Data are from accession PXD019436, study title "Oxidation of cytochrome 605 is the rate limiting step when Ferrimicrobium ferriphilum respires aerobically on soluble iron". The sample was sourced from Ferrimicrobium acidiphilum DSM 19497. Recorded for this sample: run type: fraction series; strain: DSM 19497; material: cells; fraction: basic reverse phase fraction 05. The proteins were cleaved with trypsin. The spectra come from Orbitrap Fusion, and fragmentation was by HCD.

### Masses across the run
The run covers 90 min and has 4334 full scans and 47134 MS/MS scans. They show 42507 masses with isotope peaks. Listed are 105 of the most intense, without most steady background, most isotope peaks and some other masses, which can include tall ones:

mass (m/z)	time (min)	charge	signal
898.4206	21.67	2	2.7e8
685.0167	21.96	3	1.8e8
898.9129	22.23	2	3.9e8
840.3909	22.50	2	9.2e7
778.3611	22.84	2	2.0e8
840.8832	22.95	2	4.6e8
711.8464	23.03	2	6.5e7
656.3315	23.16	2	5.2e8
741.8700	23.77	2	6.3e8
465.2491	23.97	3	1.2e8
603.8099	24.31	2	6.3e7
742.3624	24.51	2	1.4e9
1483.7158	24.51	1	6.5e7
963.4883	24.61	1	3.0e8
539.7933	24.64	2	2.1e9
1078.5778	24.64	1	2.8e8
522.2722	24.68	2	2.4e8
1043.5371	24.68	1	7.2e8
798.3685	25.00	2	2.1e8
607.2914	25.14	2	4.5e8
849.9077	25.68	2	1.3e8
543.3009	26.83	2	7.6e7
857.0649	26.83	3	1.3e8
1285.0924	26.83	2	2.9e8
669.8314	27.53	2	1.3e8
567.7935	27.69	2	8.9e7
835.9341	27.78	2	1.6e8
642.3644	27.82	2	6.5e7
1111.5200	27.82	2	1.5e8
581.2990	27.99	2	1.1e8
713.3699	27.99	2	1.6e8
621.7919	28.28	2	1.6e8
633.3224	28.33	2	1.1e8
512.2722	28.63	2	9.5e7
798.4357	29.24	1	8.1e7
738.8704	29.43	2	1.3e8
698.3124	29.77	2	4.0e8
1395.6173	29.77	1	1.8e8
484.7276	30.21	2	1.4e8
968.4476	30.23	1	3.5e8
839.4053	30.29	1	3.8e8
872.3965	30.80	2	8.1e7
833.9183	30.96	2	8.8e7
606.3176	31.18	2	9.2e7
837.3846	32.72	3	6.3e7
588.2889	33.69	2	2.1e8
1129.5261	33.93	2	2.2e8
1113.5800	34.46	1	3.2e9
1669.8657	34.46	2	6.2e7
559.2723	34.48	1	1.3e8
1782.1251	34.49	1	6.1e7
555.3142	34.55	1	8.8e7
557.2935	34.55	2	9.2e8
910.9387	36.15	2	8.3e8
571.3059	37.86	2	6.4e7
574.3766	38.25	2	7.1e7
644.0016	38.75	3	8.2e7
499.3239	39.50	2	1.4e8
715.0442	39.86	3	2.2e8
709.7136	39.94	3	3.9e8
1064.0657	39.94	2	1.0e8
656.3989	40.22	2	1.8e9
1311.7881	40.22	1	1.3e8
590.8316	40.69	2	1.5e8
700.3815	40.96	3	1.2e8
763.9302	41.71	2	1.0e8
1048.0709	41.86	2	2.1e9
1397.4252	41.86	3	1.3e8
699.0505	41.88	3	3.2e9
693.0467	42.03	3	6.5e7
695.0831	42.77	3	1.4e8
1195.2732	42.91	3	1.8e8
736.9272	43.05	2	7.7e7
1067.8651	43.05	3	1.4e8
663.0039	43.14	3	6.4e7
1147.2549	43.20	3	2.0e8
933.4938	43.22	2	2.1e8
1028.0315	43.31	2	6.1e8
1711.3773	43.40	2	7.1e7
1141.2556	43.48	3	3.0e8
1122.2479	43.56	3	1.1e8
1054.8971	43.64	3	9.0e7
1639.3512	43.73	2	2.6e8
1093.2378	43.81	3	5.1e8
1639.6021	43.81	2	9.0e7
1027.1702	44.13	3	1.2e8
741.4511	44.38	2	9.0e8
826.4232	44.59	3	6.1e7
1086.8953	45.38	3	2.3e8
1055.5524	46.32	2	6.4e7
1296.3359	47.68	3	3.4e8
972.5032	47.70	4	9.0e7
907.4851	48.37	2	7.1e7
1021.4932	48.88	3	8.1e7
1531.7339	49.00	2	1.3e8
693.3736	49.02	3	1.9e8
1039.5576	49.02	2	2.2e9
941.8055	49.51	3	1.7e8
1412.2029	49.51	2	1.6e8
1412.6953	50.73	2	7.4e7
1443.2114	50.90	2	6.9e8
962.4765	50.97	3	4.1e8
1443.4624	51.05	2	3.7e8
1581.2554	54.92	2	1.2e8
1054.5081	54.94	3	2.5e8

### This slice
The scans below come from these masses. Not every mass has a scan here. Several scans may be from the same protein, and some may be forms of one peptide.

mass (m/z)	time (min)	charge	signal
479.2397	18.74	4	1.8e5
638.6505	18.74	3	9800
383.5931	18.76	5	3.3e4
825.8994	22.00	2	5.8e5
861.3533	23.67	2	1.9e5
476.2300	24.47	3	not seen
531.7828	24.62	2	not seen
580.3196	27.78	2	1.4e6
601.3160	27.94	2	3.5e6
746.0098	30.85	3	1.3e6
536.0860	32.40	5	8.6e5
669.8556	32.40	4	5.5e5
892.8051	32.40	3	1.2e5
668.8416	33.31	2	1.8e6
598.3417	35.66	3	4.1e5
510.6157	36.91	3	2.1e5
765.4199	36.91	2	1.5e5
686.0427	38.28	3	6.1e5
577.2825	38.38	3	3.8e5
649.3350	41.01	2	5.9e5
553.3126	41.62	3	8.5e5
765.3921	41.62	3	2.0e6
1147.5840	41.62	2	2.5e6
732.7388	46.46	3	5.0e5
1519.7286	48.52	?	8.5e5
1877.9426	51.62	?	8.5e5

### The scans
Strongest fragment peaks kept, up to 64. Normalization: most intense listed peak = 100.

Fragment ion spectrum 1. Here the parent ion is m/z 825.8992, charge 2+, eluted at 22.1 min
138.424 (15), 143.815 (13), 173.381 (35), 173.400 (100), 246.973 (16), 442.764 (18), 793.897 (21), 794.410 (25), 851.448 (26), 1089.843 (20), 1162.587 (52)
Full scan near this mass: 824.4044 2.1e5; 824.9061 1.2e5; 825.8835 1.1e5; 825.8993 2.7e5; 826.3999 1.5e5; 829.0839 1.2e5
Match: GVAM(+15.99)NPVDHPLGGGEGK
Probability: 0.60
Protein: Large ribosomal subunit protein uL2 (rplB, A0A0D8FWX8), if the peptide is right
Peak labels:
138.424 15 ?
143.815 13 ?
173.381 35 ?
173.400 100 ?
246.973 16 ?
442.764 18 ?
793.897 21 p-64^2
794.410 25 ?
851.448 26 y9
1089.843 20 ?
1162.587 52 y12

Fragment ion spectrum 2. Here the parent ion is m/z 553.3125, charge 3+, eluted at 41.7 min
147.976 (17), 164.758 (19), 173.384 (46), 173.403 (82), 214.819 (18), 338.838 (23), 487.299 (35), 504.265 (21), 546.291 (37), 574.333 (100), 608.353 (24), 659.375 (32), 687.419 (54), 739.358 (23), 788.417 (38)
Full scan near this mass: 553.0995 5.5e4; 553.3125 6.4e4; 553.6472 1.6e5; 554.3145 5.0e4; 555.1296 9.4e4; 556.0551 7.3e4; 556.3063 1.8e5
Match: NNLQTISSLLSLQAR
Probability: 0.60
Protein: histidine kinase (pdtaS, A0A0D8FSW1), if the peptide is right
Peak labels:
147.976 17 ?
164.758 19 ?
173.384 46 ?
173.403 82 ?
214.819 18 ?
338.838 23 ?
487.299 35 y4
504.265 21 ?
546.291 37 ?
574.333 100 y5
608.353 24 ?
659.375 32 ?
687.419 54 y6
739.358 23 ?
788.417 38 ?

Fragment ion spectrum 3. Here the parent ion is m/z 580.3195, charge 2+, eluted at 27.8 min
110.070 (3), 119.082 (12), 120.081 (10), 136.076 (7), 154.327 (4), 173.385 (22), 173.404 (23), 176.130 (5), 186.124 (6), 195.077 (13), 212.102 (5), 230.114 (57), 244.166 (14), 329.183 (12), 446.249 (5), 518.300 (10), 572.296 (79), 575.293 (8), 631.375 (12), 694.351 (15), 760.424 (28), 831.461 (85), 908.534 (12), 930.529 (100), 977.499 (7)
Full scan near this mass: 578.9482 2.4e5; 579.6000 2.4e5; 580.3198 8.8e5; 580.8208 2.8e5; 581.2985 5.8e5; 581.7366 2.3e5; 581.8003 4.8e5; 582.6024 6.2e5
Match: TQVAELTIER
Probability: 0.99
Protein: Transcription termination factor Rho (rho, A0A0D8FWA6)
Peak labels:
110.070 3 ?
119.082 12 ?
120.081 10 ?
136.076 7 ?
154.327 4 ?
173.385 22 ?
173.404 23 ?
176.130 5 ?
186.124 6 ?
195.077 13 ?
212.102 5 b2-18
230.114 57 b2
244.166 14 ?
329.183 12 b3
446.249 5 ?
518.300 10 y4
572.296 79 ?
575.293 8 ?
631.375 12 y5
694.351 15 ?
760.424 28 y6
831.461 85 y7
908.534 12 ?
930.529 100 y8
977.499 7 ?

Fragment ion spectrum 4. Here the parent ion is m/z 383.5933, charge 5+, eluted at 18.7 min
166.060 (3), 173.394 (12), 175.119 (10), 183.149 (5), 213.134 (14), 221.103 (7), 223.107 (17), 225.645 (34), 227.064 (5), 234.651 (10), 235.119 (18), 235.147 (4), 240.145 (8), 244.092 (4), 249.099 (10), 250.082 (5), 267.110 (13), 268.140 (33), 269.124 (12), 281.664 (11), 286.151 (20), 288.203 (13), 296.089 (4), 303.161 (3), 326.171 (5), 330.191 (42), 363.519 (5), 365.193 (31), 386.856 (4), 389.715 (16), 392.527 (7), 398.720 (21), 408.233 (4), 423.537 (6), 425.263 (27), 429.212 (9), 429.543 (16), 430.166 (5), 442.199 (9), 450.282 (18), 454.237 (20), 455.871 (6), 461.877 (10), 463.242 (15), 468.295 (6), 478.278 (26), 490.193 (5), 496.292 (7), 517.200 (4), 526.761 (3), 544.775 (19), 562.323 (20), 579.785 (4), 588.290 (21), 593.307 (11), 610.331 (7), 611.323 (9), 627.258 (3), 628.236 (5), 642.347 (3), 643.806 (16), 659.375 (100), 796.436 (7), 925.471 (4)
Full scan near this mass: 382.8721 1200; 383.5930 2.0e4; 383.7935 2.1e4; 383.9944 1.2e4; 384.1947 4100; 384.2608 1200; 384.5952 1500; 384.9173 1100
Match: ERPIDQSYEHPHHLR
Probability: 0.99
Protein: Putative undecaprenyl-diphosphatase YbjG (ybjG1, A0A0D8FXY5)
Peak labels:
166.060 3 ?
173.394 12 ?
175.119 10 y1
183.149 5 ?
213.134 14 y3^2
221.103 7 ?
223.107 17 ?
225.645 34 ?
227.064 5 ?
234.651 10 ?
235.119 18 int. HP
235.147 4 ?
240.145 8 ?
244.092 4 int. DQ
249.099 10 int. EH-18
250.082 5 ?
267.110 13 int. EH
268.140 33 b2-18
269.124 12 b2-17
281.664 11 y4^2
286.151 20 b2
288.203 13 y2
296.089 4 ?
303.161 3 ?
326.171 5 int. PID
330.191 42 y5^2
363.519 5 y8^3
365.193 31 b3-18
386.856 4 ?
389.715 16 ?
392.527 7 y9^3
398.720 21 y6^2
408.233 4 y3-17
423.537 6 ?
425.263 27 y3
429.212 9 ?
429.543 16 ?
430.166 5 ?
442.199 9 ?
450.282 18 ?
454.237 20 y7-18^2
455.871 6 ?
461.877 10 ?
463.242 15 y7^2
468.295 6 a4
478.278 26 b4-18
490.193 5 ?
496.292 7 b4
517.200 4 ?
526.761 3 ?
544.775 19 y8^2
562.323 20 y4
579.785 4 y9-17^2
588.290 21 y9^2
593.307 11 b5-18
610.331 7 ?
611.323 9 b5
627.258 3 ?
628.236 5 ?
642.347 3 y5-17
643.806 16 y10-17^2
659.375 100 y5
796.436 7 y6
925.471 4 y7

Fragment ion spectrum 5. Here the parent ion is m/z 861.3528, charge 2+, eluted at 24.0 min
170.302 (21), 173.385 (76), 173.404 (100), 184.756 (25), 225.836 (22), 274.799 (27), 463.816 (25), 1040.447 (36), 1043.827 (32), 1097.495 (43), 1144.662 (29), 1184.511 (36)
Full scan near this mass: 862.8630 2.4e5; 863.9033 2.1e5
Match: QDYMSGTNPNGTHYH
Probability: 0.60
Protein: L,D-transpeptidase catalytic domain (FEAC_13390, A0A0D8FX41), if the peptide is right
Peak labels:
170.302 21 ?
173.385 76 ?
173.404 100 ?
184.756 25 ?
225.836 22 ?
274.799 27 ?
463.816 25 ?
1040.447 36 y9
1043.827 32 ?
1097.495 43 y10
1144.662 29 ?
1184.511 36 y11

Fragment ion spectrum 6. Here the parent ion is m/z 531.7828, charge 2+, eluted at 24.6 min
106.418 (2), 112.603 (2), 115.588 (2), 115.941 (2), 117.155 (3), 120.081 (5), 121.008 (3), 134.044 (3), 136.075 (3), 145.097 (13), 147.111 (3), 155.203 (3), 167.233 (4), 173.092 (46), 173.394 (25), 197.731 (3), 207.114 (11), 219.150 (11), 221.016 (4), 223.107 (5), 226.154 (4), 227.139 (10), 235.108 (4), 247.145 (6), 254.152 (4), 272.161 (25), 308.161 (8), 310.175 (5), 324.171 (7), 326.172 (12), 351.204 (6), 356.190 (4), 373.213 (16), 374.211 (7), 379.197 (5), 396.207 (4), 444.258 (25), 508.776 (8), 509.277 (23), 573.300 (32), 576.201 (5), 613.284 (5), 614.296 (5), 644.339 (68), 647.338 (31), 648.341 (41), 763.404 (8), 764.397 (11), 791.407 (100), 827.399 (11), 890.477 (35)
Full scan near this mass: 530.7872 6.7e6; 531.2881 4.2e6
Match: TAVFAQ(+0.98)APTR
Probability: 0.99
Protein: Uncharacterized protein (FEAC_18150, A0A0D8FT46)
Peak labels:
106.418 2 ?
112.603 2 ?
115.588 2 ?
115.941 2 ?
117.155 3 ?
120.081 5 imm(F)
121.008 3 ?
134.044 3 ?
136.075 3 ?
145.097 13 a2
147.111 3 ?
155.203 3 ?
167.233 4 ?
173.092 46 b2
173.394 25 ?
197.731 3 ?
207.114 11 ?
219.150 11 int. VF-28
221.016 4 ?
223.107 5 ?
226.154 4 ?
227.139 10 ?
235.108 4 ?
247.145 6 int. VF
254.152 4 b3-18
272.161 25 b3
308.161 8 ?
310.175 5 ?
324.171 7 ?
326.172 12 ?
351.204 6 ?
356.190 4 y3-17
373.213 16 ?
374.211 7 ?
379.197 5 ?
396.207 4 y7^2
444.258 25 y4
508.776 8 ?
509.277 23 ?
573.300 32 y5
576.201 5 ?
613.284 5 ?
614.296 5 ?
644.339 68 y6
647.338 31 ?
648.341 41 ?
763.404 8 ?
764.397 11 ?
791.407 100 y7
827.399 11 ?
890.477 35 y8

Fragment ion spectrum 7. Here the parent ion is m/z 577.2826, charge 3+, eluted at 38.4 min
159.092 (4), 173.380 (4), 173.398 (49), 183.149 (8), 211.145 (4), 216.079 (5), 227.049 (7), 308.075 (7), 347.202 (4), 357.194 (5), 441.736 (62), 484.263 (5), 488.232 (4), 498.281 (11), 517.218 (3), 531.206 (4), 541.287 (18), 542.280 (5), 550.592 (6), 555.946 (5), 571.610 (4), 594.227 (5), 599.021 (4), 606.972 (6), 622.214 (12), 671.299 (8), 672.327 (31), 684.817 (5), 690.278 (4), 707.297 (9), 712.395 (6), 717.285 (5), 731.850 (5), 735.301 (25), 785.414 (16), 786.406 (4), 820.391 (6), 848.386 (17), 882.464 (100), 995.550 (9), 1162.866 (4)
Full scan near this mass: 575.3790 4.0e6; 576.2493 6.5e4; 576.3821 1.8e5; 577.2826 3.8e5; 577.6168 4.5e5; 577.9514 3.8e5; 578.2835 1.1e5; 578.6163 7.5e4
Match: C(+57.02)M(+15.99)AGWLLPLMGHATR
Probability: 0.99
Protein: Putative peptidase (FEAC_01050, A0A0D8FXW7)
Peak labels:
159.092 4 imm(W)
173.380 4 ?
173.398 49 ?
183.149 8 int. LP-28
211.145 4 int. LP
216.079 5 ?
227.049 7 ?
308.075 7 b2
347.202 4 y3
357.194 5 int. GWL
441.736 62 y8^2
484.263 5 y4
488.232 4 ?
498.281 11 y9^2
517.218 3 ?
531.206 4 ?
541.287 18 y5
542.280 5 ?
550.592 6 ?
555.946 5 ?
571.610 4 p-17^3
594.227 5 ?
599.021 4 ?
606.972 6 ?
622.214 12 b5
671.299 8 b6-64
672.327 31 y6
684.817 5 ?
690.278 4 ?
707.297 9 ?
712.395 6 ?
717.285 5 b6-18
731.850 5 ?
735.301 25 b6
785.414 16 y7
786.406 4 ?
820.391 6 a7
848.386 17 b7
882.464 100 y8
995.550 9 y9
1162.866 4 ?

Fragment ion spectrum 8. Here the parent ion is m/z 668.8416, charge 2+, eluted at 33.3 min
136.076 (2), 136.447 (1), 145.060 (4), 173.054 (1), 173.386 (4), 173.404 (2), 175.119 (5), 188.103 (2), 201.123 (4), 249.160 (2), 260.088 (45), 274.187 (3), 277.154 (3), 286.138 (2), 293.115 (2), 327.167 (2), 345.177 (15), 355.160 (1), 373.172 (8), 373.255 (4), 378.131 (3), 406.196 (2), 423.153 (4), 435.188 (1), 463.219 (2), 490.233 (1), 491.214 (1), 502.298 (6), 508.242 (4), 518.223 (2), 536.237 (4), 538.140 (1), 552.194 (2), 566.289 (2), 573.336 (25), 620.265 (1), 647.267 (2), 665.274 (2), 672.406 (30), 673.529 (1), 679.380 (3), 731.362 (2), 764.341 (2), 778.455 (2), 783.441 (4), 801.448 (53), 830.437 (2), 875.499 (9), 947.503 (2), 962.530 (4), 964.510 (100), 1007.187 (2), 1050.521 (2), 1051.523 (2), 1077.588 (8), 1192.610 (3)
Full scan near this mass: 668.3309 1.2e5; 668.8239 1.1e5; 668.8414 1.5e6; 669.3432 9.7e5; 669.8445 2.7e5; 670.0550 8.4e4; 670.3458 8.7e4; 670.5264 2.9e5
Match: SGDIYQ(+0.98)VAEVVR
Probability: 0.99
Protein: RNA polymerase-binding transcription factor CarD (carD, A0A0D8FXJ4)
Peak labels:
136.076 2 imm(Y)
136.447 1 ?
145.060 4 b2
173.054 1 int. GD
173.386 4 ?
173.404 2 ?
175.119 5 y1
188.103 2 ?
201.123 4 ?
249.160 2 int. IY-28
260.088 45 b3
274.187 3 y2
277.154 3 int. IY
286.138 2 int. GDI
293.115 2 int. YQ(+0.98)
327.167 2 ?
345.177 15 a4
355.160 1 b4-18
373.172 8 b4
373.255 4 y3
378.131 3 ?
406.196 2 int. IYQ(+0.98)
423.153 4 ?
435.188 1 ?
463.219 2 int. YQ(+0.98)VA
490.233 1 ?
491.214 1 ?
502.298 6 y4
508.242 4 a5
518.223 2 b5-18
536.237 4 b5
538.140 1 ?
552.194 2 ?
566.289 2 ?
573.336 25 y5
620.265 1 ?
647.267 2 b6-18
665.274 2 b6
672.406 30 y6
673.529 1 ?
679.380 3 ?
731.362 2 ?
764.341 2 b7
778.455 2 ?
783.441 4 y7-18
801.448 53 y7
830.437 2 ?
875.499 9 ?
947.503 2 ?
962.530 4 ?
964.510 100 y8
1007.187 2 ?
1050.521 2 ?
1051.523 2 ?
1077.588 8 y9
1192.610 3 y10

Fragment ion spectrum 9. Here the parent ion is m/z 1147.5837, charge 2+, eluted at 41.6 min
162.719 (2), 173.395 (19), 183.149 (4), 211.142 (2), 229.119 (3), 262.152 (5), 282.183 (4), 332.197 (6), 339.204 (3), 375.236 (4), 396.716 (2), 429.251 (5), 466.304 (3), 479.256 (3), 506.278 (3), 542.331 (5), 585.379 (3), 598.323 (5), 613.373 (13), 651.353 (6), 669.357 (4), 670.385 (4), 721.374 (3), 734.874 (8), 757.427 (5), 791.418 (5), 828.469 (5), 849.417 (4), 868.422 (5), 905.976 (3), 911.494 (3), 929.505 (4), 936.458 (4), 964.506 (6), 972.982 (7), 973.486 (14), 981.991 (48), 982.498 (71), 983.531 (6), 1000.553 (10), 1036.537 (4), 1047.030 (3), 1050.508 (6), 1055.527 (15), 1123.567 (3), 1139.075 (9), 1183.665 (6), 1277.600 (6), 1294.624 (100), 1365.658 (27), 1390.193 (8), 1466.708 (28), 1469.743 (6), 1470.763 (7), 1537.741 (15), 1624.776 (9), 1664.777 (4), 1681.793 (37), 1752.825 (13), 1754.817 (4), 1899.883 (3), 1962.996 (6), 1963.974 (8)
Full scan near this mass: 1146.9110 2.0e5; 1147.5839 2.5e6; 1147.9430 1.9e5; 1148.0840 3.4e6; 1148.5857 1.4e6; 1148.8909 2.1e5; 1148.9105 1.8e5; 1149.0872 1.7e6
Match: ALFPLAGSATAPFNSQNTMLSR
Probability: 0.99
Protein: Uncharacterized protein (FEAC_13880, A0A0D8FUV0)
Peak labels:
162.719 2 ?
173.395 19 ?
183.149 4 int. PL-28
211.142 2 int. PL
229.119 3 ?
262.152 5 y2
282.183 4 int. PLA
332.197 6 b3
339.204 3 int. PLAG
375.236 4 y3
396.716 2 ?
429.251 5 b4
466.304 3 ?
479.256 3 ?
506.278 3 y4
542.331 5 b5
585.379 3 a6
598.323 5 ?
613.373 13 b6
651.353 6 ?
669.357 4 ?
670.385 4 b7
721.374 3 y6
734.874 8 ?
757.427 5 b8
791.418 5 ?
828.469 5 b9
849.417 4 y7
868.422 5 y17-17^2
905.976 3 ?
911.494 3 b10-18
929.505 4 b10
936.458 4 y8
964.506 6 ?
972.982 7 y19-18^2
973.486 14 y19-17^2
981.991 48 y19^2
982.498 71 y19^2 isotope
983.531 6 ?
1000.553 10 b11
1036.537 4 ?
1047.030 3 y20-17^2
1050.508 6 y9
1055.527 15 y20^2
1123.567 3 ?
1139.075 9 p-17^2
1183.665 6 ?
1277.600 6 y11-17
1294.624 100 y11
1365.658 27 y12
1390.193 8 ?
1466.708 28 y13
1469.743 6 ?
1470.763 7 ?
1537.741 15 y14
1624.776 9 y15
1664.777 4 y16-17
1681.793 37 y16
1752.825 13 y17
1754.817 4 ?
1899.883 3 ?
1962.996 6 y19
1963.974 8 ?

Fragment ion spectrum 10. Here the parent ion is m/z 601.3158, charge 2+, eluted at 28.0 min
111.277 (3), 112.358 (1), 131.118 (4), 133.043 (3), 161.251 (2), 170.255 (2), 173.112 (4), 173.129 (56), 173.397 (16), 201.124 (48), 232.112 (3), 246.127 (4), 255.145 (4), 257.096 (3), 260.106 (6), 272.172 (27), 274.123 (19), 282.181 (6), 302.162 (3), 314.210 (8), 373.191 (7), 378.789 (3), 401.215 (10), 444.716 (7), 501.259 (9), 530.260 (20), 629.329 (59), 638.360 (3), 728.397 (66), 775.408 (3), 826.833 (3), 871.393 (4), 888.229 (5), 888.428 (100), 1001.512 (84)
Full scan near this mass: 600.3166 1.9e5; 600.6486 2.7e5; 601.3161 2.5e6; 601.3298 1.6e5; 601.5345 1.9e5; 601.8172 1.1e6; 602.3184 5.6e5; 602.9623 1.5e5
Match: TVIC(+57.02)VVEEPR
Probability: 0.99
Protein: Recombination protein RecR (recR, A0A0D8FTF8)
Peak labels:
111.277 3 ?
112.358 1 ?
131.118 4 ?
133.043 3 imm(C(cam))
161.251 2 ?
170.255 2 ?
173.112 4 ?
173.129 56 a2
173.397 16 ?
201.124 48 b2
232.112 3 int. C(+57.02)V-28
246.127 4 int. IC(+57.02)-28
255.145 4 y2-17
257.096 3 ?
260.106 6 int. C(+57.02)V
272.172 27 y2
274.123 19 int. IC(+57.02)
282.181 6 ?
302.162 3 ?
314.210 8 b3
373.191 7 int. VIC(+57.02)
378.789 3 ?
401.215 10 y3
444.716 7 y7^2
501.259 9 y8^2
530.260 20 y4
629.329 59 y5
638.360 3 ?
728.397 66 y6
775.408 3 ?
826.833 3 ?
871.393 4 y7-17
888.229 5 ?
888.428 100 y7
1001.512 84 y8

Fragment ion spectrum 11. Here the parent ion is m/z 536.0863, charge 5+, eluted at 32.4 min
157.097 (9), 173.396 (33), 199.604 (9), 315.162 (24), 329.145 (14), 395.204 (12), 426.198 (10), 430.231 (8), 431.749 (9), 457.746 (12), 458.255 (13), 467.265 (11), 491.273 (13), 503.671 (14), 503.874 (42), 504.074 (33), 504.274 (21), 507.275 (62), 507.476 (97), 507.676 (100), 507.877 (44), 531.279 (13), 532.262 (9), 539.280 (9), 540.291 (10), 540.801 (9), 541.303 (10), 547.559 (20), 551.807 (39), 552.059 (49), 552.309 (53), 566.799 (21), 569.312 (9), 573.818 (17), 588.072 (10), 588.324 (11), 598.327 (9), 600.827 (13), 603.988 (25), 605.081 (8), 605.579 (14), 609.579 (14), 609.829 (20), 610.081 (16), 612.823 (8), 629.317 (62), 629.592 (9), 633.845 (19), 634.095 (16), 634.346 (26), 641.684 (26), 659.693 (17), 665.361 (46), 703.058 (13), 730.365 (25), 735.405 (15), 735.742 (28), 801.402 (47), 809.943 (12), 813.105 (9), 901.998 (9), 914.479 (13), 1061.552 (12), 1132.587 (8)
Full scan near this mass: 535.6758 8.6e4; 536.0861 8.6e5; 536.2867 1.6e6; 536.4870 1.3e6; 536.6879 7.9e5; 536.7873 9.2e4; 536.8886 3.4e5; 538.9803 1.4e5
Match: SGPSGSPLALSRPHSLAFLATPHGYR
Probability: 0.99
Protein: Uncharacterized protein (FEAC_18150, A0A0D8FT46)
Peak labels:
157.097 9 ?
173.396 33 ?
199.604 9 ?
315.162 24 y5^2
329.145 14 b4
395.204 12 y3
426.198 10 int. PSGSP
430.231 8 ?
431.749 9 ?
457.746 12 y8^2
458.255 13 ?
467.265 11 ?
491.273 13 ?
503.671 14 ?
503.874 42 ?
504.074 33 ?
504.274 21 ?
507.275 62 y24^5
507.476 97 y24^5 isotope
507.676 100 y24^5 2nd isotope
507.877 44 y24^5 3rd isotope
531.279 13 y9^2
532.262 9 y4
539.280 9 int. PSGSPL
540.291 10 ?
540.801 9 ?
541.303 10 ?
547.559 20 ?
551.807 39 ?
552.059 49 ?
552.309 53 ?
566.799 21 y10^2
569.312 9 ?
573.818 17 ?
588.072 10 ?
588.324 11 ?
598.327 9 ?
600.827 13 ?
603.988 25 y16^3
605.081 8 ?
605.579 14 ?
609.579 14 ?
609.829 20 ?
610.081 16 ?
612.823 8 ?
629.317 62 y5
629.592 9 ?
633.845 19 ?
634.095 16 ?
634.346 26 ?
641.684 26 y17^3
659.693 17 ?
665.361 46 y18^3
703.058 13 y19^3
730.365 25 y6
735.405 15 y20^3
735.742 28 y20^3 isotope
801.402 47 y7
809.943 12 ?
813.105 9 ?
901.998 9 ?
914.479 13 y8
1061.552 12 y9
1132.587 8 y10

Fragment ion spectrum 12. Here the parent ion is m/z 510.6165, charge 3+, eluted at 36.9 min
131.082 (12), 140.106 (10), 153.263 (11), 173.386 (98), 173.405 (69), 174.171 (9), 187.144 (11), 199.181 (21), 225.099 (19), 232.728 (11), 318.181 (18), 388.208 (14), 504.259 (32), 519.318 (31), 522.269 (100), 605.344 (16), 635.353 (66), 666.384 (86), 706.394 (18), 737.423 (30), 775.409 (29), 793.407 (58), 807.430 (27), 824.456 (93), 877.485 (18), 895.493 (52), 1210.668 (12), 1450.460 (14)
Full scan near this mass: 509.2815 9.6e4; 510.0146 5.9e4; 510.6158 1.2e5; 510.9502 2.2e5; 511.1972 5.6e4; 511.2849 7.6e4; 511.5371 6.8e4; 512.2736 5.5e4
Match: HSPSLLASAFTSLAK
Probability: 0.99
Protein: Gluconeogenesis factor (FEAC_13550, A0A0D8FUA0)
Peak labels:
131.082 12 ?
140.106 10 ?
153.263 11 ?
173.386 98 ?
173.405 69 ?
174.171 9 ?
187.144 11 ?
199.181 21 ?
225.099 19 b2
232.728 11 ?
318.181 18 b6^2
388.208 14 b8-18^2
504.259 32 b5-18
519.318 31 y5
522.269 100 b5
605.344 16 ?
635.353 66 b6
666.384 86 y6
706.394 18 b7
737.423 30 y7
775.409 29 b8-18
793.407 58 ?
807.430 27 y8-17
824.456 93 y8
877.485 18 y9-18
895.493 52 y9
1210.668 12 ?
1450.460 14 ?

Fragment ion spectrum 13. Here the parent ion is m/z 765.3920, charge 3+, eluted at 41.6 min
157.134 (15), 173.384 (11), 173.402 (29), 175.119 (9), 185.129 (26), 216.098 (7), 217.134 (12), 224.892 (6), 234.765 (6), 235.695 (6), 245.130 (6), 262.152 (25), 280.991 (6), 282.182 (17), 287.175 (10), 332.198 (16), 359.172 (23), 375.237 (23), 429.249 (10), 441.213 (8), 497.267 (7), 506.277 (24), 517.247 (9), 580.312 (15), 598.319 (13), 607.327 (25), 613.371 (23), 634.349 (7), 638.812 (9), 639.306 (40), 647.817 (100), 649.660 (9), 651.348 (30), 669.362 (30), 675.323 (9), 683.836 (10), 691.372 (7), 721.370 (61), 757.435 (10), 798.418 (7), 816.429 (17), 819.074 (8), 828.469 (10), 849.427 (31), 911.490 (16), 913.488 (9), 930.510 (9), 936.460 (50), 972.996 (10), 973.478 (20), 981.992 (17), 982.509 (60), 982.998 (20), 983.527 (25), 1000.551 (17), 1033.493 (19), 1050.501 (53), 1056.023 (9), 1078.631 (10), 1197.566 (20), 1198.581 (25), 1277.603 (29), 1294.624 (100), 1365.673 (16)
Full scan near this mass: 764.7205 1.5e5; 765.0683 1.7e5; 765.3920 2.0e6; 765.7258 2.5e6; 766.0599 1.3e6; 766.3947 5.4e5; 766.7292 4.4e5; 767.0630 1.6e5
Same neutral mass as scan 9, in a different charge state and at about the same time. Shared peaks include scan 9's y4, y6, y7, y8, y9, y11, y12 and y19^2.
Match: ALFPLAGSATAPFNSQNTMLSR
Probability: 0.99
Protein: Uncharacterized protein (FEAC_13880, A0A0D8FUV0)
Peak labels:
157.134 15 a2
173.384 11 ?
173.402 29 ?
175.119 9 y1
185.129 26 b2
216.098 7 int. SQ
217.134 12 ?
224.892 6 ?
234.765 6 ?
235.695 6 ?
245.130 6 y4-17^2
262.152 25 y2
280.991 6 ?
282.182 17 int. PLA
287.175 10 ?
332.198 16 b3
359.172 23 int. PFN
375.237 23 y3
429.249 10 b4
441.213 8 ?
497.267 7 ?
506.277 24 y4
517.247 9 y9-17^2
580.312 15 ?
598.319 13 ?
607.327 25 y5
613.371 23 b6
634.349 7 ?
638.812 9 y11-18^2
639.306 40 y11-17^2
647.817 100 y11^2
649.660 9 ?
651.348 30 ?
669.362 30 ?
675.323 9 ?
683.836 10 ?
691.372 7 ?
721.370 61 y6
757.435 10 ?
798.418 7 ?
816.429 17 ?
819.074 8 ?
828.469 10 b9
849.427 31 y7
911.490 16 ?
913.488 9 ?
930.510 9 ?
936.460 50 y8
972.996 10 y19-18^2
973.478 20 y19-17^2
981.992 17 y19^2
982.509 60 ?
982.998 20 ?
983.527 25 ?
1000.551 17 b11
1033.493 19 ?
1050.501 53 y9
1056.023 9 ?
1078.631 10 ?
1197.566 20 y10
1198.581 25 ?
1277.603 29 y11-17
1294.624 100 y11
1365.673 16 y12

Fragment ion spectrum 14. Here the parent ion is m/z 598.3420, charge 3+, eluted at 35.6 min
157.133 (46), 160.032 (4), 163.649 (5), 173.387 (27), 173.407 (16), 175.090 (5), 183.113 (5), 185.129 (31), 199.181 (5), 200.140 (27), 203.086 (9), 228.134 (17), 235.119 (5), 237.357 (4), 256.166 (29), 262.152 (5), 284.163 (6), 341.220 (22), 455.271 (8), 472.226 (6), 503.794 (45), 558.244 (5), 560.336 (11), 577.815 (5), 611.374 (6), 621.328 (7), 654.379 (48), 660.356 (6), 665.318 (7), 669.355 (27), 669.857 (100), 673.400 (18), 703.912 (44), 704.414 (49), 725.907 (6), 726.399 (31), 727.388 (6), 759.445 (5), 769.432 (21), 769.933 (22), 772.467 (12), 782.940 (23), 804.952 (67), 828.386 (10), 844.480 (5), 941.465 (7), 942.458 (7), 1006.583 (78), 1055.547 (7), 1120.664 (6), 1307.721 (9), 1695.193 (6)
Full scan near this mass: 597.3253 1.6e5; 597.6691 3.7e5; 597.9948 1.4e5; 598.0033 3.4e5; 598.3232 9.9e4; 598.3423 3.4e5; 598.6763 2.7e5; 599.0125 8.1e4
Match: AIAMVSTLPHVSAVALGR
Probability: 0.99
Protein: Prephenate dehydrogenase (FEAC_23620, A0A0D8FRH6)
Peak labels:
157.133 46 a2
160.032 4 ?
163.649 5 ?
173.387 27 ?
173.407 16 ?
175.090 5 int. AM-28
183.113 5 ?
185.129 31 b2
199.181 5 ?
200.140 27 ?
203.086 9 int. AM
228.134 17 ?
235.119 5 int. PH
237.357 4 ?
256.166 29 b3
262.152 5 ?
284.163 6 ?
341.220 22 int. VALG
455.271 8 y9^2
472.226 6 ?
503.794 45 y10^2
558.244 5 ?
560.336 11 y11^2
577.815 5 ?
611.374 6 ?
621.328 7 ?
654.379 48 y13^2
660.356 6 ?
665.318 7 ?
669.355 27 ?
669.857 100 ?
673.400 18 y7
703.912 44 y14^2
704.414 49 y14^2 isotope
725.907 6 ?
726.399 31 ?
727.388 6 ?
759.445 5 ?
769.432 21 y15^2
769.933 22 y15^2 isotope
772.467 12 y8
782.940 23 ?
804.952 67 y16^2
828.386 10 ?
844.480 5 ?
941.465 7 ?
942.458 7 ?
1006.583 78 y10
1055.547 7 ?
1120.664 6 ?
1307.721 9 ?
1695.193 6 ?

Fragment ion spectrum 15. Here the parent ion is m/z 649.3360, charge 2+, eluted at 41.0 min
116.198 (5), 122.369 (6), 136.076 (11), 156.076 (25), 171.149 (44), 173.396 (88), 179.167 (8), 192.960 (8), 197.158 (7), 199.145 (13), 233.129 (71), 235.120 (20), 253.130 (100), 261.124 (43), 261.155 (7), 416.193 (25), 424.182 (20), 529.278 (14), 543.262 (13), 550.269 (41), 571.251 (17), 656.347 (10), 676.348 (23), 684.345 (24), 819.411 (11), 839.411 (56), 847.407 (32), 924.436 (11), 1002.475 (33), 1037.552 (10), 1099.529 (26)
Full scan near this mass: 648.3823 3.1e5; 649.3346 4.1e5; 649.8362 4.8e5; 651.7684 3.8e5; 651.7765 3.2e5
Match: VVPYYFLYPH
Probability: 0.99
Protein: Uncharacterized protein (FEAC_13880, A0A0D8FUV0)
Peak labels:
116.198 5 ?
122.369 6 ?
136.076 11 imm(Y)
156.076 25 y1
171.149 44 a2
173.396 88 ?
179.167 8 ?
192.960 8 ?
197.158 7 ?
199.145 13 b2
233.129 71 int. PY-28
235.120 20 y2-18
253.130 100 y2
261.124 43 int. PY
261.155 7 ?
416.193 25 y3
424.182 20 ?
529.278 14 y4
543.262 13 ?
550.269 41 y8^2
571.251 17 ?
656.347 10 ?
676.348 23 y5
684.345 24 int. PYYFL
819.411 11 ?
839.411 56 y6
847.407 32 int. PYYFLY
924.436 11 ?
1002.475 33 y7
1037.552 10 ?
1099.529 26 y8

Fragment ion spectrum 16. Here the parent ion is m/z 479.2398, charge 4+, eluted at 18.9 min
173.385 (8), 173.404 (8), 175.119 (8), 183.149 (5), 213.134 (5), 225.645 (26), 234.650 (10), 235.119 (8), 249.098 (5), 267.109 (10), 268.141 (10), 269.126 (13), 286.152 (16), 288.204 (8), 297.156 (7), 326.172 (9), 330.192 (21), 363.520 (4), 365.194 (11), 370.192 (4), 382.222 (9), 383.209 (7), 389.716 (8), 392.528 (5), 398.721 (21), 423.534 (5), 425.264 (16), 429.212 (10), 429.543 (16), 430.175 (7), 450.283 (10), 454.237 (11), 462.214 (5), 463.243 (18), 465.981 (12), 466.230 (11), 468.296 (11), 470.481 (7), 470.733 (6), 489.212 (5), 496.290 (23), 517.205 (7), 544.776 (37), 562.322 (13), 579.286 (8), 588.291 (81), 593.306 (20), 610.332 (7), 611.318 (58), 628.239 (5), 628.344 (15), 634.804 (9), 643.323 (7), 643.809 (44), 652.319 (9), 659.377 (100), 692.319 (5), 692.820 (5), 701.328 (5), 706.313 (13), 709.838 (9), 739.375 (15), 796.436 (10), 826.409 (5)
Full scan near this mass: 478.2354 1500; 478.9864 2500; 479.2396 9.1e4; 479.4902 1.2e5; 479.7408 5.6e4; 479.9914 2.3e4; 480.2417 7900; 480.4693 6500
Same neutral mass as scan 4, in a different charge state and at about the same time. Recurring here: that scan's y5^2, y6, y6^2, y7^2, y8^2, y8^3, y9^2 and y9^3.
Match: ERPIDQSYEHPHHLR
Probability: 0.99
Protein: Putative undecaprenyl-diphosphatase YbjG (ybjG1, A0A0D8FXY5)
Peak labels:
173.385 8 ?
173.404 8 ?
175.119 8 y1
183.149 5 ?
213.134 5 y3^2
225.645 26 ?
234.650 10 ?
235.119 8 int. HP
249.098 5 int. EH-18
267.109 10 int. EH
268.141 10 b2-18
269.126 13 b2-17
286.152 16 b2
288.204 8 y2
297.156 7 b5-18^2
326.172 9 int. PID
330.192 21 y5^2
363.520 4 y8^3
365.194 11 b3-18
370.192 4 b6^2
382.222 9 ?
383.209 7 b3
389.716 8 ?
392.528 5 y9^3
398.721 21 y6^2
423.534 5 ?
425.264 16 y3
429.212 10 ?
429.543 16 ?
430.175 7 int. YEH
450.283 10 ?
454.237 11 y7-18^2
462.214 5 ?
463.243 18 y7^2
465.981 12 ?
466.230 11 ?
468.296 11 a4
470.481 7 ?
470.733 6 ?
489.212 5 ?
496.290 23 b4
517.205 7 int. SYEH
544.776 37 y8^2
562.322 13 y4
579.286 8 y9-18^2
588.291 81 y9^2
593.306 20 b5-18
610.332 7 ?
611.318 58 b5
628.239 5 ?
628.344 15 ?
634.804 9 ?
643.323 7 y10-18^2
643.809 44 y10-17^2
652.319 9 y10^2
659.377 100 y5
692.319 5 ?
692.820 5 ?
701.328 5 y11-17^2
706.313 13 ?
709.838 9 y11^2
739.375 15 b6
796.436 10 y6
826.409 5 b7

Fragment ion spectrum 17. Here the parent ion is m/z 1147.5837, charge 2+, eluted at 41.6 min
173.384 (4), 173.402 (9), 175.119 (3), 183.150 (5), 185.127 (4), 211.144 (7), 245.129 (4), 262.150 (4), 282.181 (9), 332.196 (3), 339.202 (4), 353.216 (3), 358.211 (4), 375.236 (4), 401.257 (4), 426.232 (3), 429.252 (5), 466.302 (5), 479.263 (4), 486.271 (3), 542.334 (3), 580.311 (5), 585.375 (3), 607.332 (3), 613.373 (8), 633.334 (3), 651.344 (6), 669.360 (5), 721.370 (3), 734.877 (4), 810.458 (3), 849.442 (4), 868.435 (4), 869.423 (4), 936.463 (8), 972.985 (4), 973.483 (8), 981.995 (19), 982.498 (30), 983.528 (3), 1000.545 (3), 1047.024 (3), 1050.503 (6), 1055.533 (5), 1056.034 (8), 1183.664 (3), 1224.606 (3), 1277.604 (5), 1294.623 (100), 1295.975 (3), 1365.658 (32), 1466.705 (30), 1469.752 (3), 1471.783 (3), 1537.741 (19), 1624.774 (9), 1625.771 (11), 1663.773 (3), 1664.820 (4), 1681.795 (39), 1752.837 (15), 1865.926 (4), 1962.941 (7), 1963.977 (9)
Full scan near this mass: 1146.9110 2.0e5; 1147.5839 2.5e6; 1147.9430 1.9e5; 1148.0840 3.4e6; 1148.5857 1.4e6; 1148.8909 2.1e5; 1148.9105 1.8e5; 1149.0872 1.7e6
Same precursor as scan 9 and at about the same time. The peaks in common include scan 9's y12, y13, y14, y15, y16, y17, y19^2 and y20^2.
Match: ALFPLAGSATAPFNSQNTMLSR
Probability: 0.99
Protein: Uncharacterized protein (FEAC_13880, A0A0D8FUV0)
Peak labels:
173.384 4 ?
173.402 9 ?
175.119 3 y1
183.150 5 int. PL-28
185.127 4 b2
211.144 7 int. PL
245.129 4 y2-17
262.150 4 y2
282.181 9 int. PLA
332.196 3 b3
339.202 4 int. PLAG
353.216 3 ?
358.211 4 y3-17
375.236 4 y3
401.257 4 a4
426.232 3 int. PLAGS
429.252 5 b4
466.302 5 ?
479.263 4 ?
486.271 3 ?
542.334 3 b5
580.311 5 ?
585.375 3 a6
607.332 3 y5
613.373 8 b6
633.334 3 ?
651.344 6 ?
669.360 5 ?
721.370 3 y6
734.877 4 ?
810.458 3 b9-18
849.442 4 ?
868.435 4 ?
869.423 4 ?
936.463 8 y8
972.985 4 y19-18^2
973.483 8 y19-17^2
981.995 19 y19^2
982.498 30 y19^2 isotope
983.528 3 ?
1000.545 3 b11
1047.024 3 y20-17^2
1050.503 6 y9
1055.533 5 y20^2
1056.034 8 y20^2 isotope
1183.664 3 ?
1224.606 3 ?
1277.604 5 y11-17
1294.623 100 y11
1295.975 3 ?
1365.658 32 y12
1466.705 30 y13
1469.752 3 ?
1471.783 3 ?
1537.741 19 y14
1624.774 9 y15
1625.771 11 y15 isotope
1663.773 3 y16-18
1664.820 4 ?
1681.795 39 y16
1752.837 15 y17
1865.926 4 y18
1962.941 7 ?
1963.977 9 ?

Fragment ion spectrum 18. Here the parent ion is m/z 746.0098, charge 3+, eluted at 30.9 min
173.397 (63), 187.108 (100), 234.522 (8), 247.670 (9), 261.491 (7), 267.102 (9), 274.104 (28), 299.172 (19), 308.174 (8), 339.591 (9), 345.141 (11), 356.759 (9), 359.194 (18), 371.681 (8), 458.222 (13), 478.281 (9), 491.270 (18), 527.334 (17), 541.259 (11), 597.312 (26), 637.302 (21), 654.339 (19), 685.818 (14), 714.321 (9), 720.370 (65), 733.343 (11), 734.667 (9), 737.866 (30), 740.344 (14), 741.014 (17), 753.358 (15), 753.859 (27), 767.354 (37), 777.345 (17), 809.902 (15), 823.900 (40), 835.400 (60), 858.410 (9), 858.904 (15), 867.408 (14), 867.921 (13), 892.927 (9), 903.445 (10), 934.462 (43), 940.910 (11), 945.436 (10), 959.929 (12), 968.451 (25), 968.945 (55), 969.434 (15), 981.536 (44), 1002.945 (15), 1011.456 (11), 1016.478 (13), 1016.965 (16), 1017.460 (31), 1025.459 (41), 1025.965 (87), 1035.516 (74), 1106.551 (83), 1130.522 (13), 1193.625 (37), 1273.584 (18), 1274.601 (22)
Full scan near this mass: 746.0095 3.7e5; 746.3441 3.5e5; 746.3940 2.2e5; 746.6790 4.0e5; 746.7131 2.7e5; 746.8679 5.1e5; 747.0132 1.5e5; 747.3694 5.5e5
Match: LGHGIGLDEHEDPYLSSDNPA
Probability: 0.90
Protein: Putative peptidase (FEAC_01050, A0A0D8FXW7)
Peak labels:
173.397 63 ?
187.108 100 y2
234.522 8 ?
247.670 9 ?
261.491 7 ?
267.102 9 ?
274.104 28 ?
299.172 19 ?
308.174 8 b3
339.591 9 ?
345.141 11 ?
356.759 9 ?
359.194 18 ?
371.681 8 ?
458.222 13 ?
478.281 9 b5
491.270 18 ?
527.334 17 ?
541.259 11 ?
597.312 26 ?
637.302 21 b12^2
654.339 19 ?
685.818 14 b13^2
714.321 9 ?
720.370 65 ?
733.343 11 ?
734.667 9 ?
737.866 30 ?
740.344 14 p-17^3
741.014 17 ?
753.358 15 ?
753.859 27 ?
767.354 37 b14^2
777.345 17 ?
809.902 15 ?
823.900 40 b15^2
835.400 60 ?
858.410 9 b16-18^2
858.904 15 ?
867.408 14 b16^2
867.921 13 ?
892.927 9 ?
903.445 10 ?
934.462 43 ?
940.910 11 ?
945.436 10 y9-18
959.929 12 ?
968.451 25 b18^2
968.945 55 b18^2 isotope
969.434 15 ?
981.536 44 ?
1002.945 15 ?
1011.456 11 ?
1016.478 13 ?
1016.965 16 b19-17^2
1017.460 31 b19-17^2 isotope
1025.459 41 b19^2
1025.965 87 b19^2 isotope
1035.516 74 ?
1106.551 83 ?
1130.522 13 ?
1193.625 37 ?
1273.584 18 b12
1274.601 22 ?

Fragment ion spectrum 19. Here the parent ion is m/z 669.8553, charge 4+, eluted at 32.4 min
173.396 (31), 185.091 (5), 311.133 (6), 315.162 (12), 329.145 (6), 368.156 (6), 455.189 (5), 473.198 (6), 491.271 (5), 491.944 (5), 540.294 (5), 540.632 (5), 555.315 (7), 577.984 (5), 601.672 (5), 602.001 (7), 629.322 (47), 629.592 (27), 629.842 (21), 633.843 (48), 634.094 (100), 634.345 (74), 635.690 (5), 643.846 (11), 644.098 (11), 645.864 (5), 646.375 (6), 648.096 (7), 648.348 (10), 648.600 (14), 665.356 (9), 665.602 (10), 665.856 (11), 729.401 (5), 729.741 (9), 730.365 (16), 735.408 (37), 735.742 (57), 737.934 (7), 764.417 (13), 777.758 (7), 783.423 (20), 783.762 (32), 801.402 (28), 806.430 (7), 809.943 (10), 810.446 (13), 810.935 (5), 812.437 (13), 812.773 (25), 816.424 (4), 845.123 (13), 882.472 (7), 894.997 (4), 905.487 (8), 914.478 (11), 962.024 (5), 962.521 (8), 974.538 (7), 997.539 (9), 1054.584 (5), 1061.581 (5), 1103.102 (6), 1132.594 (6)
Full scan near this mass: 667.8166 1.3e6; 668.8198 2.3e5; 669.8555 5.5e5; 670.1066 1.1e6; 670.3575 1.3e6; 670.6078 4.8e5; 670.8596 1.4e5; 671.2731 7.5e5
Same neutral mass as scan 11, in a different charge state and at about the same time. Recurring here: scan 11's y5, y5^2, y6, y7, y8, y10, y18^3 and y20^3.
Match: SGPSGSPLALSRPHSLAFLATPHGYR
Probability: 0.90
Protein: Uncharacterized protein (FEAC_18150, A0A0D8FT46)
Peak labels:
173.396 31 ?
185.091 5 ?
311.133 6 b4-18
315.162 12 y5^2
329.145 6 b4
368.156 6 b5-18
455.189 5 b6-18
473.198 6 b6
491.271 5 ?
491.944 5 ?
540.294 5 ?
540.632 5 ?
555.315 7 ?
577.984 5 ?
601.672 5 ?
602.001 7 ?
629.322 47 y5
629.592 27 ?
629.842 21 ?
633.843 48 y24^4
634.094 100 y24^4 isotope
634.345 74 y24^4 2nd isotope
635.690 5 ?
643.846 11 ?
644.098 11 ?
645.864 5 ?
646.375 6 ?
648.096 7 y25^4
648.348 10 y25^4 isotope
648.600 14 y25^4 2nd isotope
665.356 9 y18^3
665.602 10 p-17^4
665.856 11 p-17^4 isotope
729.401 5 ?
729.741 9 ?
730.365 16 y6
735.408 37 y20^3
735.742 57 y20^3 isotope
737.934 7 ?
764.417 13 y21^3
777.758 7 ?
783.423 20 y22^3
783.762 32 y22^3 isotope
801.402 28 y7
806.430 7 ?
809.943 10 ?
810.446 13 ?
810.935 5 ?
812.437 13 y23^3
812.773 25 y23^3 isotope
816.424 4 ?
845.123 13 ?
882.472 7 ?
894.997 4 ?
905.487 8 y16^2
914.478 11 y8
962.024 5 y17^2
962.521 8 y17^2 isotope
974.538 7 ?
997.539 9 y18^2
1054.584 5 ?
1061.581 5 ?
1103.102 6 ?
1132.594 6 y10

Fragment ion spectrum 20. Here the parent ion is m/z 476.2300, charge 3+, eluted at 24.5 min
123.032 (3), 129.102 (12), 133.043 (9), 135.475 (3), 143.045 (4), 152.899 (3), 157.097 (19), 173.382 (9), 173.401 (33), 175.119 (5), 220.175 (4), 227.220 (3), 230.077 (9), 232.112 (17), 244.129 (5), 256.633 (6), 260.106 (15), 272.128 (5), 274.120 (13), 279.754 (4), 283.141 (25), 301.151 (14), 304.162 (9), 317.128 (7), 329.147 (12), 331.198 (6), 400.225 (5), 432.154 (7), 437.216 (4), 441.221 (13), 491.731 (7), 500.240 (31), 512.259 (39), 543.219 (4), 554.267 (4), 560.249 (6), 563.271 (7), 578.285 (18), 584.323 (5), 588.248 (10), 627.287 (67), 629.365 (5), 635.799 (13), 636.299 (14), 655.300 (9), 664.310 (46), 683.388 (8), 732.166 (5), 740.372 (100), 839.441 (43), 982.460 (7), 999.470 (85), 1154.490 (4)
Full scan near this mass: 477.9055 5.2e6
Match: VGDGVC(+57.02)VLDAHER
Probability: 0.99
Protein: histidine kinase (pdtaS, A0A0D8FSW1)
Peak labels:
123.032 3 ?
129.102 12 a2
133.043 9 imm(C(cam))
135.475 3 ?
143.045 4 ?
152.899 3 ?
157.097 19 b2
173.382 9 ?
173.401 33 ?
175.119 5 y1
220.175 4 ?
227.220 3 ?
230.077 9 int. GDG
232.112 17 int. VC(+57.02)-28
244.129 5 a3
256.633 6 y4^2
260.106 15 int. VC(+57.02)
272.128 5 b3
274.120 13 ?
279.754 4 ?
283.141 25 ?
301.151 14 a4
304.162 9 y2
317.128 7 int. GVC(+57.02)
329.147 12 b4
331.198 6 ?
400.225 5 ?
432.154 7 int. DGVC(+57.02)
437.216 4 int. LDAH
441.221 13 y3
491.731 7 y8-17^2
500.240 31 y8^2
512.259 39 y4
543.219 4 ?
554.267 4 ?
560.249 6 a6
563.271 7 ?
578.285 18 y10^2
584.323 5 ?
588.248 10 b6
627.287 67 y5
629.365 5 ?
635.799 13 y11^2
636.299 14 y11^2 isotope
655.300 9 y12-18^2
664.310 46 y12^2
683.388 8 ?
732.166 5 ?
740.372 100 y6
839.441 43 y7
982.460 7 ?
999.470 85 y8
1154.490 4 ?

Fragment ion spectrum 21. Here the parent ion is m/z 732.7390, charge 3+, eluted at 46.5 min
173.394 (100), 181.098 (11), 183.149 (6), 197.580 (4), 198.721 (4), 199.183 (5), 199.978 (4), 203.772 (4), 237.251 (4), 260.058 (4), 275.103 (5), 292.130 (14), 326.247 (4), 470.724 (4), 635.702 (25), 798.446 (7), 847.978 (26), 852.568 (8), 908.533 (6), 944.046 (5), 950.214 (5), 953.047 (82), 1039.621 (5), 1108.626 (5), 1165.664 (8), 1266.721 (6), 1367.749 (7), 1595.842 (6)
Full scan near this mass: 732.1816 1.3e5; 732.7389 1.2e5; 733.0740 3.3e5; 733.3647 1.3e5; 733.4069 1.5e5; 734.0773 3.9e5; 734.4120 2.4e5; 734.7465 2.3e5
Match: YQPIVDLTTGSIAHLEALVR
Probability: 0.90
Protein: Phytochrome-like protein cph2 (cph23, A0A0D8FUF4)
Peak labels:
173.394 100 ?
181.098 11 ?
183.149 6 ?
197.580 4 ?
198.721 4 ?
199.183 5 ?
199.978 4 ?
203.772 4 ?
237.251 4 ?
260.058 4 ?
275.103 5 b2-17
292.130 14 b2
326.247 4 ?
470.724 4 ?
635.702 25 y18^3
798.446 7 y15^2
847.978 26 y16^2
852.568 8 ?
908.533 6 y8
944.046 5 y18-18^2
950.214 5 ?
953.047 82 y18^2
1039.621 5 ?
1108.626 5 ?
1165.664 8 y11
1266.721 6 y12
1367.749 7 ?
1595.842 6 ?

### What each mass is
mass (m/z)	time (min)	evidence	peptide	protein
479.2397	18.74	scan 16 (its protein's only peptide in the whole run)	ERPIDQSYEHPHHLR	ybjG1 (rests on one peptide)
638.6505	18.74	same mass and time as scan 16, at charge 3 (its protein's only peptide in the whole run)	ERPIDQSYEHPHHLR	ybjG1 (rests on one peptide)
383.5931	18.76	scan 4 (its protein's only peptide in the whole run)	ERPIDQSYEHPHHLR	ybjG1 (rests on one peptide)
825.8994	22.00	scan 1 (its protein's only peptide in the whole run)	GVAM(+15.99)NPVDHPLGGGEGK (uncertain)	rplB, if the peptide is right (rests on one peptide)
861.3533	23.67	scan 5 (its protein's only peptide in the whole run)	QDYMSGTNPNGTHYH (uncertain)	L,D-transpeptidase catalytic domain (A0A0D8FX41), if the peptide is right (rests on one peptide)
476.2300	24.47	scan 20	VGDGVC(+57.02)VLDAHER	pdtaS
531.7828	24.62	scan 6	TAVFAQ(+0.98)APTR	Uncharacterized protein (A0A0D8FT46)
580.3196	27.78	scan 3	TQVAELTIER	rho
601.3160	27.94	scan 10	TVIC(+57.02)VVEEPR	recR
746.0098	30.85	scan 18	LGHGIGLDEHEDPYLSSDNPA	Putative peptidase (A0A0D8FXW7)
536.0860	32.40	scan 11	SGPSGSPLALSRPHSLAFLATPHGYR	Uncharacterized protein (A0A0D8FT46)
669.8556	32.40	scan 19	SGPSGSPLALSRPHSLAFLATPHGYR	Uncharacterized protein (A0A0D8FT46)
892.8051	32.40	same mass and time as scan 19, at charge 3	SGPSGSPLALSRPHSLAFLATPHGYR	Uncharacterized protein (A0A0D8FT46)
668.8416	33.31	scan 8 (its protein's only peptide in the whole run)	SGDIYQ(+0.98)VAEVVR	carD (rests on one peptide)
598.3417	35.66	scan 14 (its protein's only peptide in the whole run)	AIAMVSTLPHVSAVALGR	Prephenate dehydrogenase (A0A0D8FRH6) (rests on one peptide)
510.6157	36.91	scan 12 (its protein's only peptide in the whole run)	HSPSLLASAFTSLAK	Gluconeogenesis factor (A0A0D8FUA0) (rests on one peptide)
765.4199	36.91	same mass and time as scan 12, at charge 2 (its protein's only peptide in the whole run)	HSPSLLASAFTSLAK	Gluconeogenesis factor (A0A0D8FUA0) (rests on one peptide)
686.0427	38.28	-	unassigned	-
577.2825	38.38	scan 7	C(+57.02)M(+15.99)AGWLLPLMGHATR	Putative peptidase (A0A0D8FXW7)
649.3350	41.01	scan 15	VVPYYFLYPH	Uncharacterized protein (A0A0D8FUV0)
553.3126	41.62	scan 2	NNLQTISSLLSLQAR (uncertain)	pdtaS, if the peptide is right
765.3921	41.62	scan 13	ALFPLAGSATAPFNSQNTMLSR	Uncharacterized protein (A0A0D8FUV0)
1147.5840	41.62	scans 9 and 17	ALFPLAGSATAPFNSQNTMLSR	Uncharacterized protein (A0A0D8FUV0)
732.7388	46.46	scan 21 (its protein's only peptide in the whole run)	YQPIVDLTTGSIAHLEALVR	cph23 (rests on one peptide)
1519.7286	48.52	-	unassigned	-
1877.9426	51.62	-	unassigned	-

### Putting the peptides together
- Scans 6, 11 and 19: 2 peptides of Uncharacterized protein (FEAC_18150, A0A0D8FT46). These scans cover residues 83-108 and 263-272 of its 609 residues.
- Scans 7 and 18: 2 peptides of Putative peptidase (FEAC_01050, A0A0D8FXW7). These scans cover residues 112-126 and 306-326 of its 374 residues.
- Scans 9, 13, 15 and 17: 2 peptides of Uncharacterized protein (FEAC_13880, A0A0D8FUV0). These scans cover residues 187-208 and 210-219 of its 305 residues.